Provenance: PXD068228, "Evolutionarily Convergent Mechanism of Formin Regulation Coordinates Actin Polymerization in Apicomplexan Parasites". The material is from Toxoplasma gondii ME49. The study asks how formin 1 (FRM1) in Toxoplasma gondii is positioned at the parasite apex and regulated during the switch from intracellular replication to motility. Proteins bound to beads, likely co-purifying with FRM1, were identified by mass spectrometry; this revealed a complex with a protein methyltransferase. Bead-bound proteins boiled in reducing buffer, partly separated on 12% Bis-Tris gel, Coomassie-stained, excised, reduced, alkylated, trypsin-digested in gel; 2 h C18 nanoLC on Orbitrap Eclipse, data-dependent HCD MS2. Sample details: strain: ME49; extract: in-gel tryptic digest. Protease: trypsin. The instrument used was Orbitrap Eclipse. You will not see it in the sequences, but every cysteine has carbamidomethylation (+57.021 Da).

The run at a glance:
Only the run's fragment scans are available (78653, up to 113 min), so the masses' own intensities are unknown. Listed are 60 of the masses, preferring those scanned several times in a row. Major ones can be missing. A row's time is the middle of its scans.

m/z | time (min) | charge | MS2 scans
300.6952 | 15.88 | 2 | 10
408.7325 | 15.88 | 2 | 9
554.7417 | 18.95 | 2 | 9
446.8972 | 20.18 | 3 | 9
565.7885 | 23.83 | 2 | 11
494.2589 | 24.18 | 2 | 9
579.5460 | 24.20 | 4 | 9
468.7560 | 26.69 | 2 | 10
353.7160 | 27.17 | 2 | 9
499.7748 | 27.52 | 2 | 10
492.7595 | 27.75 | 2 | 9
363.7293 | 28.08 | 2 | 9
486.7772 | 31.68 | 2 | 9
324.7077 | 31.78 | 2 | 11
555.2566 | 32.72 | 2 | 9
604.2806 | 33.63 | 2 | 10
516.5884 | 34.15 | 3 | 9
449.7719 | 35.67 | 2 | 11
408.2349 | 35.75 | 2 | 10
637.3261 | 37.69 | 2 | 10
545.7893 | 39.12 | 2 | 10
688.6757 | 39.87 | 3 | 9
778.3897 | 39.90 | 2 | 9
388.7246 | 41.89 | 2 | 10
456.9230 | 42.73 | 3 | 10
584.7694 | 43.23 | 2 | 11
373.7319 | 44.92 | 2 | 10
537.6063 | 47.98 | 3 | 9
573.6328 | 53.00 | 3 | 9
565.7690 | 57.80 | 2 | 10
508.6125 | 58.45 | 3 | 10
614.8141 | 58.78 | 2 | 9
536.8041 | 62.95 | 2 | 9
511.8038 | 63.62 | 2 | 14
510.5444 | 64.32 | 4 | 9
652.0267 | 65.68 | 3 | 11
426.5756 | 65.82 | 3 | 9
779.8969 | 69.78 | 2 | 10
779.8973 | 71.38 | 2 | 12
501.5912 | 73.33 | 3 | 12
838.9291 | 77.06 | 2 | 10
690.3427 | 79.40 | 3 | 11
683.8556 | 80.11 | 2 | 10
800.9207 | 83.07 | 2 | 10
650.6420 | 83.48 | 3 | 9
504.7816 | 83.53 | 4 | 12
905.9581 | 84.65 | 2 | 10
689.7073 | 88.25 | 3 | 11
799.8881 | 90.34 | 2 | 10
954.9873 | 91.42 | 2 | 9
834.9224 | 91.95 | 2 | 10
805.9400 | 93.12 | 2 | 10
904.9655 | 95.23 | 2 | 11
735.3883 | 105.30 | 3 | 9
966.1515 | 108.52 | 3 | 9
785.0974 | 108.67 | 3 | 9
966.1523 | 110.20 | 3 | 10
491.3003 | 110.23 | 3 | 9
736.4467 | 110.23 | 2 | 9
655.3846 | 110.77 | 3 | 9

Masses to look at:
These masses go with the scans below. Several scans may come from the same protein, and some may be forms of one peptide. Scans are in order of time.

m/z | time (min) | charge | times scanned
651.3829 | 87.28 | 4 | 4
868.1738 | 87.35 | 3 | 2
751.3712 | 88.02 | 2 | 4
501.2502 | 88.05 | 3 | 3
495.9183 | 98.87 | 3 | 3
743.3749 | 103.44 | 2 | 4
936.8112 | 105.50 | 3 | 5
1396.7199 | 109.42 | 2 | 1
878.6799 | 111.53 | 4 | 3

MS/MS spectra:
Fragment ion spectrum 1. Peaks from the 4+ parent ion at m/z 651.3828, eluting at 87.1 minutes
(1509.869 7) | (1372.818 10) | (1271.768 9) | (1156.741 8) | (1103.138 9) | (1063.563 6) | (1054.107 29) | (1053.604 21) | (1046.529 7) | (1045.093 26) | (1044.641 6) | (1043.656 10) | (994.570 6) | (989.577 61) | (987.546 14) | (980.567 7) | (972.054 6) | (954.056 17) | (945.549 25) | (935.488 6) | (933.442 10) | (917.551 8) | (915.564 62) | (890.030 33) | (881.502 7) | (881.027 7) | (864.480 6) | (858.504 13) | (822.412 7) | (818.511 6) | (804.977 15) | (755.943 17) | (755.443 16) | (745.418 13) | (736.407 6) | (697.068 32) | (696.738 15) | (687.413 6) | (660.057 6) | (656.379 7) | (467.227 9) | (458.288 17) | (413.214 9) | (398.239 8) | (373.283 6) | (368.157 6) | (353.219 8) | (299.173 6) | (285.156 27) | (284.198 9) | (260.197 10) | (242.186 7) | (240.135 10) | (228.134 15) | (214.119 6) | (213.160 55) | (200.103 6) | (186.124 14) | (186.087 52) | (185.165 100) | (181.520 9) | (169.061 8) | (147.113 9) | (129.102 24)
Proposed peptide: LVANVQAQGIVHTDIKPANFLLLK - secure
Fragment assignments:
  147.113 y1
  260.197 y2
  373.283 y3
  818.511 y7
  915.564 y8
  458.288 y8^2
  1043.656 y9
  1156.741 y10
  1271.768 y11
  1372.818 y12
  1509.869 y13
  755.443 y13^2
  804.977 y14^2
  890.030 y16^2
  954.056 y17^2
  989.577 y18^2
  660.057 y18^3
  1053.604 y19^2
  1103.138 y20^2
  213.160 b2
  284.198 b3
  398.239 b4
  994.570 b10
  129.102 y1-H2O
  242.186 y2-H2O
  881.027 y16-H2O^2
  945.549 y17-NH3^2
  980.567 y18-H2O^2
  1045.093 y19-NH3^2
  185.165 a2
  186.087 internal AN
  186.124 internal NV-CO
  200.103 internal QA
  214.119 internal NV
  228.134 internal VQ
  285.156 internal VAN
  299.173 internal VQA
  413.214 internal ANVQ
  467.227 internal HTDI
  656.379 internal PANFLL
  755.943 y13^2 isotope
  1054.107 y19^2 isotope

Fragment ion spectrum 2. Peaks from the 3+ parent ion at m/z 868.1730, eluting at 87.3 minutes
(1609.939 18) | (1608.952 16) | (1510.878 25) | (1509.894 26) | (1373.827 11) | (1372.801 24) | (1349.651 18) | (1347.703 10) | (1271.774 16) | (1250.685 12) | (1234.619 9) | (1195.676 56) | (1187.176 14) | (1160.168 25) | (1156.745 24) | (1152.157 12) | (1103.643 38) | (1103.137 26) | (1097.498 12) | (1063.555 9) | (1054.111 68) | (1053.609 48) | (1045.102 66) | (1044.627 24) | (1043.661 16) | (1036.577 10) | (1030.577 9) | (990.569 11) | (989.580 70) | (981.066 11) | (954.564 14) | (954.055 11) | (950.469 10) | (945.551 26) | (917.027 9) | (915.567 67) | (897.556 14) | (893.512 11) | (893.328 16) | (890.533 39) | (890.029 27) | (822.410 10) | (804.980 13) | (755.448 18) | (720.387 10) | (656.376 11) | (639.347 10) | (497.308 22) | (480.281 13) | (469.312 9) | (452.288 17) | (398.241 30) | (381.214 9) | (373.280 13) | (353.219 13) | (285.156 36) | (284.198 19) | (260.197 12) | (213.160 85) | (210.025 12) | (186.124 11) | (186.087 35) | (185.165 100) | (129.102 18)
Same neutral mass as scan 1, at another charge and at about the same time. The peaks in common include scan 1's y13, y13^2, y14^2, y16^2, y17^2, y18^2, y19^2 and y20^2.
Proposed peptide: LVANVQAQGIVHTDIKPANFLLLK - secure
Fragment assignments:
  260.197 y2
  373.280 y3
  915.567 y8
  1043.661 y9
  1156.745 y10
  1271.774 y11
  1509.894 y13
  755.448 y13^2
  1608.952 y14
  804.980 y14^2
  890.029 y16^2
  954.055 y17^2
  989.580 y18^2
  1053.609 y19^2
  1103.137 y20^2
  1160.168 y21^2
  1195.676 y22^2
  213.160 b2
  284.198 b3
  398.241 b4
  497.308 b5
  129.102 y1-H2O
  945.551 y17-NH3^2
  981.066 y18-NH3^2
  1045.102 y19-NH3^2
  1187.176 y22-NH3^2
  381.214 b4-NH3
  480.281 b5-NH3
  185.165 a2
  469.312 a5
  186.087 internal AN
  285.156 internal VAN
  656.376 internal PANFLL
  890.533 y16^2 isotope
  954.564 y17^2 isotope
  1054.111 y19^2 isotope
  1103.643 y20^2 isotope

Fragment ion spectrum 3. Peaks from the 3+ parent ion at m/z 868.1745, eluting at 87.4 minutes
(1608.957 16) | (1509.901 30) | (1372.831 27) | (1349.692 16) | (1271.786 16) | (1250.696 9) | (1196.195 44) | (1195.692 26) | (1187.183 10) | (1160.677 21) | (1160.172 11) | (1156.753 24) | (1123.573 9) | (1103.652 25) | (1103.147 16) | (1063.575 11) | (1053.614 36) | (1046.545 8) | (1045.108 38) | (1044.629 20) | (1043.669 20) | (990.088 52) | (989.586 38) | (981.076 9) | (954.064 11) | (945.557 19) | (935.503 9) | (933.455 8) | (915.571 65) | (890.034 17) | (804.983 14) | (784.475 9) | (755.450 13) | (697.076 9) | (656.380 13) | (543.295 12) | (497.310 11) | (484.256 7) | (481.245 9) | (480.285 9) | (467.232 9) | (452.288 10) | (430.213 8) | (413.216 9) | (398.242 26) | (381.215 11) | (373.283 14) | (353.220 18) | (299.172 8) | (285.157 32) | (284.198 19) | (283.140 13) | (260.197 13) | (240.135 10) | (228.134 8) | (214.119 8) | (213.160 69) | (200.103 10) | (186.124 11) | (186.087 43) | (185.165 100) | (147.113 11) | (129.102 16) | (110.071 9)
Same neutral mass as scan 1, in a different charge state and at about the same time. Recurring here: scan 1's y13, y13^2, y14^2, y16^2, y17^2, y18^2, y19^2 and y20^2.
Proposed peptide: LVANVQAQGIVHTDIKPANFLLLK - secure
Fragment assignments:
  147.113 y1
  260.197 y2
  373.283 y3
  915.571 y8
  1043.669 y9
  1156.753 y10
  1271.786 y11
  1372.831 y12
  1509.901 y13
  755.450 y13^2
  1608.957 y14
  804.983 y14^2
  890.034 y16^2
  954.064 y17^2
  989.586 y18^2
  1053.614 y19^2
  1103.147 y20^2
  1160.172 y21^2
  1195.692 y22^2
  213.160 b2
  284.198 b3
  398.242 b4
  497.310 b5
  129.102 y1-H2O
  945.557 y17-NH3^2
  981.076 y18-NH3^2
  1045.108 y19-NH3^2
  1187.183 y22-NH3^2
  381.215 b4-NH3
  480.285 b5-NH3
  185.165 a2
  186.087 internal AN
  186.124 internal NV-CO
  200.103 internal QA
  214.119 internal NV
  228.134 internal VQ
  283.140 internal PAN
  285.157 internal VAN
  299.172 internal VQA
  413.216 internal ANVQ
  430.213 internal PANF
  543.295 internal PANFL
  656.380 internal PANFLL
  110.071 imm(H)
  990.088 y18^2 isotope
  1103.652 y20^2 isotope
  1160.677 y21^2 isotope
  1196.195 y22^2 isotope

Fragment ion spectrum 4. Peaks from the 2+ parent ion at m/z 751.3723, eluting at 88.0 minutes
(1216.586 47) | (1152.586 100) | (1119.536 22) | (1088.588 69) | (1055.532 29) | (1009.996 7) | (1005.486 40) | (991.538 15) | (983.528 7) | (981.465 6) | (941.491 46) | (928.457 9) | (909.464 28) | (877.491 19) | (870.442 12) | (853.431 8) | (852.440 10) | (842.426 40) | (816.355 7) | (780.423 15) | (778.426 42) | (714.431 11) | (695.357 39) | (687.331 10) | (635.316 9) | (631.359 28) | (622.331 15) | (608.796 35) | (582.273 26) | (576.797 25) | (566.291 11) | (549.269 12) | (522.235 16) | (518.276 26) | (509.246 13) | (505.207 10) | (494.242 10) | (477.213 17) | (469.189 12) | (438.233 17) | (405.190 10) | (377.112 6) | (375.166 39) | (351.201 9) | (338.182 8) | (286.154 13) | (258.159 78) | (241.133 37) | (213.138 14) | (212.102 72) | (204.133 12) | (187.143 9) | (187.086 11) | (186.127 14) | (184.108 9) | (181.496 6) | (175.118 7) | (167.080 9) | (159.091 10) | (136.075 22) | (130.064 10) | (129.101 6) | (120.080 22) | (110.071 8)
Proposed peptide: WVPNYFLLM(+15.99)M(+15.99)R - secure
Fragment assignments:
  175.118 y1
  469.189 y3
  582.273 y4
  695.357 y5
  842.426 y6
  1005.486 y7
  1119.536 y8
  1216.586 y9
  608.796 y9^2
  286.154 b2
  405.190 y3-CH4SO
  518.276 y4-CH4SO
  631.359 y5-CH4SO
  778.426 y6-CH4SO
  941.491 y7-CH4SO
  1055.532 y8-CH4SO
  1152.586 y9-CH4SO
  576.797 y9-CH4SO^2
  258.159 a2
  375.166 internal PNY
  522.235 internal PNYF
  635.316 internal PNYFL
  120.080 imm(F)
  136.075 imm(Y)
  159.091 imm(W)

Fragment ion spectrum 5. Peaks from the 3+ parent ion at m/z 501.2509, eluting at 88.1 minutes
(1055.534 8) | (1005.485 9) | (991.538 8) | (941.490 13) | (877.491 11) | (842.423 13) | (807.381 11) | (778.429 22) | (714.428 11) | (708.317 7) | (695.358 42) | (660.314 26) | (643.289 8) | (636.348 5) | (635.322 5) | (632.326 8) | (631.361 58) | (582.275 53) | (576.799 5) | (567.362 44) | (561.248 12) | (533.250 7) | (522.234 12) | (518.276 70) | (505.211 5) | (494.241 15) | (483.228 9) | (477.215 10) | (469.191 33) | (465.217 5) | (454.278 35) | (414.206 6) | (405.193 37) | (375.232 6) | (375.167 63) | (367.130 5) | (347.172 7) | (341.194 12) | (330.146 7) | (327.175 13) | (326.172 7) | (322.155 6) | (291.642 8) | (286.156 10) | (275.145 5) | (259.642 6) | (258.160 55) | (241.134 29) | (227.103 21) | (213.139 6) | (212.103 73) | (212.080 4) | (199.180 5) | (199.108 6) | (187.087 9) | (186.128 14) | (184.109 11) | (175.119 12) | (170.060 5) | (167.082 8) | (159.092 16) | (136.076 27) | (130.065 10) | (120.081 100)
Same neutral mass as scan 4, in a different charge state and at about the same time. Shared peaks include scan 4's b2, y1, y3, y4, y5, y6 and y7.
Proposed peptide: WVPNYFLLM(+15.99)M(+15.99)R - secure
Fragment assignments:
  175.119 y1
  322.155 y2
  469.191 y3
  582.275 y4
  291.642 y4^2
  695.358 y5
  842.423 y6
  1005.485 y7
  286.156 b2
  660.314 b5
  807.381 b6
  405.193 y3-CH4SO
  518.276 y4-CH4SO
  259.642 y4-CH4SO^2
  631.361 y5-CH4SO
  778.429 y6-CH4SO
  941.490 y7-CH4SO
  1055.534 y8-CH4SO
  643.289 b5-NH3
  258.160 a2
  375.167 internal PNY
  522.234 internal PNYF
  635.322 internal PNYFL
  120.081 imm(F)
  136.076 imm(Y)
  159.092 imm(W)

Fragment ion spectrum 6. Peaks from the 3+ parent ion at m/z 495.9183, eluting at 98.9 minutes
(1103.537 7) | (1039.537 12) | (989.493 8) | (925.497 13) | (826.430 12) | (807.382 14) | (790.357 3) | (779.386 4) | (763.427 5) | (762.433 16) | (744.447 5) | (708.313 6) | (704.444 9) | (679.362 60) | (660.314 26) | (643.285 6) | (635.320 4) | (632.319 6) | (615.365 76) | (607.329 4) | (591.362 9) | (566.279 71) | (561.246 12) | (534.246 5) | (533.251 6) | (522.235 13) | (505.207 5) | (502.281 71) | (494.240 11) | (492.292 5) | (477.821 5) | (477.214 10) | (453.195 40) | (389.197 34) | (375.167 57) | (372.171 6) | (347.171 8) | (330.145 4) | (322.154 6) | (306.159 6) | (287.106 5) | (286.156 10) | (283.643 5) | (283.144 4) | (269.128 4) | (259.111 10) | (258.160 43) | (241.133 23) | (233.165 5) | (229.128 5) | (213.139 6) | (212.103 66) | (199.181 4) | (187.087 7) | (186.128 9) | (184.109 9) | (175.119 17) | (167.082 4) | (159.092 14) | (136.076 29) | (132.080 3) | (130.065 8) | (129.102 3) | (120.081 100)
Compared with scan 4, the neutral mass is about 16.00 Da lighter. The peaks in common include scan 4's b2 and y1. Shifted by that mass: scan 4's y3 to 453.195, y4 to 566.279, y5 to 679.362, y6 to 826.430, y7 to 989.493.
Proposed peptide: WVPNYFLLM(+15.99)MR - favoured; alternatively WVPNYFLLMM(+15.99)R - outside chance
Fragment assignments under the best match:
  175.119 y1
  306.159 y2
  453.195 y3
  566.279 y4
  283.643 y4^2
  679.362 y5
  826.430 y6
  989.493 y7
  1103.537 y8
  286.156 b2
  660.314 b5
  807.382 b6
  389.197 y3-CH4SO
  502.281 y4-CH4SO
  615.365 y5-CH4SO
  762.433 y6-CH4SO
  925.497 y7-CH4SO
  1039.537 y8-CH4SO
  643.285 b5-NH3
  790.357 b6-NH3
  258.160 a2
  632.319 a5
  779.386 a6
  184.109 internal PN-CO
  212.103 internal PN
  375.167 internal PNY
  522.235 internal PNYF
  635.320 internal PNYFL
  120.081 imm(F)
  136.076 imm(Y)
  159.092 imm(W)

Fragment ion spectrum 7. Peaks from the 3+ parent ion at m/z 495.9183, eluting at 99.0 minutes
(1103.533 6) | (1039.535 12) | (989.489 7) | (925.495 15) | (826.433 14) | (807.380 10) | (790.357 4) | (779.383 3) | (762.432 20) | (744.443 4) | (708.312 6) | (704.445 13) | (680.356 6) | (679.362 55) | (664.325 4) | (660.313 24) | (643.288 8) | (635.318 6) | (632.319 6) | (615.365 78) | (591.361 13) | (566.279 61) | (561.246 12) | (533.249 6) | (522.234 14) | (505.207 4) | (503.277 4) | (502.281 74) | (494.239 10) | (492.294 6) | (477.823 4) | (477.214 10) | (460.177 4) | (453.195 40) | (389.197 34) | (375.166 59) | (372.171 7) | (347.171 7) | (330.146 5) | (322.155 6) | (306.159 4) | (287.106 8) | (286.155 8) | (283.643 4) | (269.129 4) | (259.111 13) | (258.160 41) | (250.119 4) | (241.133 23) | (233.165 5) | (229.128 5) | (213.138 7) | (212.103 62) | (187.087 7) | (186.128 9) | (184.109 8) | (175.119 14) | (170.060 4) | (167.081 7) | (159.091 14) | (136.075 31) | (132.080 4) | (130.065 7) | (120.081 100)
Relative to scan 4, the neutral mass is about 16.00 Da lighter. Shared peaks include scan 4's b2 and y1. Moved by the same mass: that scan's y3 to 453.195, y4 to 566.279, y5 to 679.362, y6 to 826.433, y7 to 989.489.
Proposed peptide: WVPNYFLLM(+15.99)MR - favoured; alternatively WVPNYFLLMM(+15.99)R - outside chance
Fragment assignments under the best match:
  175.119 y1
  306.159 y2
  453.195 y3
  566.279 y4
  283.643 y4^2
  679.362 y5
  826.433 y6
  989.489 y7
  1103.533 y8
  286.155 b2
  660.313 b5
  807.380 b6
  389.197 y3-CH4SO
  502.281 y4-CH4SO
  615.365 y5-CH4SO
  762.432 y6-CH4SO
  925.495 y7-CH4SO
  1039.535 y8-CH4SO
  643.288 b5-NH3
  790.357 b6-NH3
  258.160 a2
  632.319 a5
  779.383 a6
  184.109 internal PN-CO
  212.103 internal PN
  375.166 internal PNY
  522.234 internal PNYF
  635.318 internal PNYFL
  120.081 imm(F)
  136.075 imm(Y)
  159.091 imm(W)

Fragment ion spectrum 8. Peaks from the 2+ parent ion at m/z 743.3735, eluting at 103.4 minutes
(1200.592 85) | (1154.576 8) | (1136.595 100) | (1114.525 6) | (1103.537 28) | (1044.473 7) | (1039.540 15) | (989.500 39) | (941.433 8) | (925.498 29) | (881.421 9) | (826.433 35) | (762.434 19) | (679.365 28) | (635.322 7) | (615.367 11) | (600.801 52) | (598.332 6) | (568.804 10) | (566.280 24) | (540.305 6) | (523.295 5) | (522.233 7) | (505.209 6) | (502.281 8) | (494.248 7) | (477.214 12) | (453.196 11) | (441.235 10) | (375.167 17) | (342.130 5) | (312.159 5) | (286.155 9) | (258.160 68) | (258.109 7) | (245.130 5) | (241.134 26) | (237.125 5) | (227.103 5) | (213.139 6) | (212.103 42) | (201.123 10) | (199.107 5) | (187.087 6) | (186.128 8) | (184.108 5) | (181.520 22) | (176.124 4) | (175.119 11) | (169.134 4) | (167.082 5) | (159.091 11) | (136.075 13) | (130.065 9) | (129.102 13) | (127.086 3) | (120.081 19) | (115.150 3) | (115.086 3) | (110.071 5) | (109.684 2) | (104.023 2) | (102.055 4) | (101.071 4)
Proposed peptide: WVPNYFLLMM(+15.99)R - uncertain; alternatively WVPNYFLLM(+15.99)MR - uncertain
Fragment assignments under the best match:
  175.119 y1
  453.196 y3
  566.280 y4
  679.365 y5
  826.433 y6
  989.500 y7
  1103.537 y8
  1200.592 y9
  600.801 y9^2
  286.155 b2
  502.281 y4-CH4SO
  615.367 y5-CH4SO
  762.434 y6-CH4SO
  925.498 y7-CH4SO
  1039.540 y8-CH4SO
  1136.595 y9-CH4SO
  568.804 y9-CH4SO^2
  258.160 a2
  184.108 internal PN-CO
  212.103 internal PN
  375.167 internal PNY
  522.233 internal PNYF
  635.322 internal PNYFL
  120.081 imm(F)
  136.075 imm(Y)
  159.091 imm(W)
  176.124 y1 isotope

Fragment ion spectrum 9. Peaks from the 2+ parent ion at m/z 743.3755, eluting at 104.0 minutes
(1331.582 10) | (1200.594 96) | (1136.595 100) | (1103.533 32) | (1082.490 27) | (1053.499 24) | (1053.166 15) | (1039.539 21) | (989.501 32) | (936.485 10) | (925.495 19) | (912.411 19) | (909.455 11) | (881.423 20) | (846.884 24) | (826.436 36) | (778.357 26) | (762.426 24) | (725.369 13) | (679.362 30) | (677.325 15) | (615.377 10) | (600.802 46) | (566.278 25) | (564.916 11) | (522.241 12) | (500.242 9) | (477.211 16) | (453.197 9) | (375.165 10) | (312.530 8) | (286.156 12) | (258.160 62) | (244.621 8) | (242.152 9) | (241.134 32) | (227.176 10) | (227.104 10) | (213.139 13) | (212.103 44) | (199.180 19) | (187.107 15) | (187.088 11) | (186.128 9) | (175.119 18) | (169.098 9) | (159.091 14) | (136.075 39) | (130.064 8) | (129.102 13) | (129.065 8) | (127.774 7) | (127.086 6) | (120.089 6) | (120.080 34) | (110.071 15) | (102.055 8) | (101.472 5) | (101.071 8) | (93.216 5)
Proposed peptide: WVPNYFLLM(+15.99)MR - uncertain; alternatively WVPNYFLLMM(+15.99)R - uncertain
Fragment assignments under the best match:
  175.119 y1
  453.197 y3
  566.278 y4
  679.362 y5
  826.436 y6
  989.501 y7
  1103.533 y8
  1200.594 y9
  600.802 y9^2
  286.156 b2
  925.495 y7-CH4SO
  1039.539 y8-CH4SO
  1136.595 y9-CH4SO
  258.160 a2
  375.165 internal PNY
  120.080 imm(F)
  136.075 imm(Y)
  159.091 imm(W)

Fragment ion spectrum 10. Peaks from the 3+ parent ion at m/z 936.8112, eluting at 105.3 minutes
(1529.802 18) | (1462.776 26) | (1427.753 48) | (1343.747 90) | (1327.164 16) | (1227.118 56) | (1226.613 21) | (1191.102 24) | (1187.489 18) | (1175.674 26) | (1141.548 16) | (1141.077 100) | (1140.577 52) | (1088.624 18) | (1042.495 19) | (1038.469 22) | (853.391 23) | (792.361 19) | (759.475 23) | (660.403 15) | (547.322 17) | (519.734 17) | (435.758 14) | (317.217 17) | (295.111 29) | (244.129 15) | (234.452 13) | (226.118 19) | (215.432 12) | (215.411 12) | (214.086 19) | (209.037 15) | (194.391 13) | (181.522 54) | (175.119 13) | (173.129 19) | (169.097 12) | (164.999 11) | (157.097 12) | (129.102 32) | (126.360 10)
Proposed peptide: FM(+15.99)VPSDVVM(+15.99)LEGQPASTEVVIGLTTR - probable
Fragment assignments:
  175.119 y1
  547.322 y5
  660.403 y6
  759.475 y7
  1088.624 y10
  1175.674 y11
  1343.747 y13
  295.111 b2
  792.361 b7
  1038.469 b9

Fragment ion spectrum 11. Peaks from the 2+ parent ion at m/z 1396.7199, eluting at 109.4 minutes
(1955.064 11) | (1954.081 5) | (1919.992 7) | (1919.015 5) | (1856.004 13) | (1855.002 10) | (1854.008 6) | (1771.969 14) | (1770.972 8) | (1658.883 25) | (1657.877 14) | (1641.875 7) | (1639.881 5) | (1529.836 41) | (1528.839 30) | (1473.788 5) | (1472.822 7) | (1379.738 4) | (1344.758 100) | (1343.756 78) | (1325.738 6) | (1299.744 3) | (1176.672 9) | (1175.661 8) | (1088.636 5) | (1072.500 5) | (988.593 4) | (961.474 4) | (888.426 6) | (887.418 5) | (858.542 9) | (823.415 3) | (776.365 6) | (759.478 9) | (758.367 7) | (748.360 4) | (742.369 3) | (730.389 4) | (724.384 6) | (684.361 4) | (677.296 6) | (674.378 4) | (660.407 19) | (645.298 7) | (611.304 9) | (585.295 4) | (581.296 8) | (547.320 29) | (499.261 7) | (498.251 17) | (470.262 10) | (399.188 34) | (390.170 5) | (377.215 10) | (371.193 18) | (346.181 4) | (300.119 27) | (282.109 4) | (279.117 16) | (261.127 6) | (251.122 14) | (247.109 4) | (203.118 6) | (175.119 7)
Against scan 10, this peptide measures about 15.99 Da lighter. Shared peaks include scan 10's y1, y5, y6, y7, y10, y11 and y13. Shifted by that mass: that scan's b2 to 279.117, b7 to 776.365.
Proposed peptide: FMVPSDVVM(+15.99)LEGQPASTEVVIGLTTR - secure
Fragment assignments:
  175.119 y1
  377.215 y3
  547.320 y5
  660.407 y6
  759.478 y7
  858.542 y8
  1088.636 y10
  1175.661 y11
  1343.756 y13
  1528.839 y15
  1657.877 y16
  1770.972 y17
  279.117 b2
  677.296 b6
  776.365 b7
  1325.738 y13-H2O
  1639.881 y16-H2O
  1854.008 y18-CH4SO
  251.122 a2
  282.109 internal PSD-H2O
  300.119 internal PSD
  346.181 internal VVM(+15.99)
  390.170 internal M(+15.99)LE
  399.188 internal VPSD
  1176.672 y11 isotope
  1344.758 y13 isotope
  1529.836 y15 isotope
  1658.883 y16 isotope
  1771.969 y17 isotope
  1855.002 y18-CH4SO isotope
  1856.004 y18-CH4SO 2nd isotope

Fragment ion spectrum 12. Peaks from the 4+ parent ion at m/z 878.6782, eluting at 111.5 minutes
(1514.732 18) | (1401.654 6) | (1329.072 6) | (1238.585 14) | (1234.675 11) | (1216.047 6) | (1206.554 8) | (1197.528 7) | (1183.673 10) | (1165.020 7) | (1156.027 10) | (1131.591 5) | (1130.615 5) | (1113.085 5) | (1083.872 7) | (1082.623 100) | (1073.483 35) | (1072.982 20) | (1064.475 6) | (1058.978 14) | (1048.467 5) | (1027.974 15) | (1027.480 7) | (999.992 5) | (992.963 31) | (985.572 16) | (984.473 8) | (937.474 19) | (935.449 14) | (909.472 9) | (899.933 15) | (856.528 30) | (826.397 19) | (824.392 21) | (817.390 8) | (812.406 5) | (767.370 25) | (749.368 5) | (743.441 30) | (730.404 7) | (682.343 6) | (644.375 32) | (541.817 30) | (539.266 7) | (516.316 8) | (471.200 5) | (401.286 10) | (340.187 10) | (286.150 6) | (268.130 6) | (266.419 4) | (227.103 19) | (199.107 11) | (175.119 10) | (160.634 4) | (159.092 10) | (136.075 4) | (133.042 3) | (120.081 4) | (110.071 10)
Proposed peptide: ERPTPADGIWDYLHFADCPSTPELVQDLIR - secure
Fragment assignments:
  175.119 y1
  401.286 y3
  516.316 y4
  644.375 y5
  743.441 y6
  856.528 y7
  985.572 y8
  1082.623 y9
  541.817 y9^2
  1183.673 y10
  286.150 b2
  767.370 b7
  824.392 b8
  937.474 b9
  1238.585 b11
  1401.654 b12
  1514.732 b13
  826.397 b14^2
  899.933 b15^2
  935.449 b16^2
  992.963 b17^2
  1072.982 b18^2
  1165.020 b20^2
  749.368 b7-H2O
  817.390 b14-H2O^2
  1064.475 b18-NH3^2
  1156.027 b20-H2O^2
  1206.554 b21-H2O^2
  199.107 internal PT
  227.103 internal PE
  340.187 internal PEL
  471.200 internal HFAD
  682.343 internal PELVQD
  110.071 imm(H)
  120.081 imm(F)
  133.042 imm(C(cam))
  136.075 imm(Y)
  159.092 imm(W)
  1073.483 b18^2 isotope

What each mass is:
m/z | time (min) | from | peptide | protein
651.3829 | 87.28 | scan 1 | LVANVQAQGIVHTDIKPANFLLLK | ROP18
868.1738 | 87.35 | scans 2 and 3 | LVANVQAQGIVHTDIKPANFLLLK | ROP18
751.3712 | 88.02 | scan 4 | WVPNYFLLM(+15.99)M(+15.99)R | ROP18
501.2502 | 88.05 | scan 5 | WVPNYFLLM(+15.99)M(+15.99)R | ROP18
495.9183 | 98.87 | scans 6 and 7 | WVPNYFLLM(+15.99)MR (site uncertain) | ROP18
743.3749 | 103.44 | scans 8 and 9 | WVPNYFLLM(+15.99)MR (site uncertain) | ROP18
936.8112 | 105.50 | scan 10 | FM(+15.99)VPSDVVM(+15.99)LEGQPASTEVVIGLTTR | ROP18
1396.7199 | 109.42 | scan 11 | FMVPSDVVM(+15.99)LEGQPASTEVVIGLTTR | ROP18
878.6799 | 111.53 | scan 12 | ERPTPADGIWDYLHFADCPSTPELVQDLIR | ROP18

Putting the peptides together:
- Scans 1, 2, 3, 4, 5, 6, 7, 8, 9, 10, 11 and 12: 4 peptides of Serine/threonine-protein kinase ROP18 (ROP18, Q2PAY2). These scans cover residues 322-358, 396-419 and 480-509 of its 554 residues.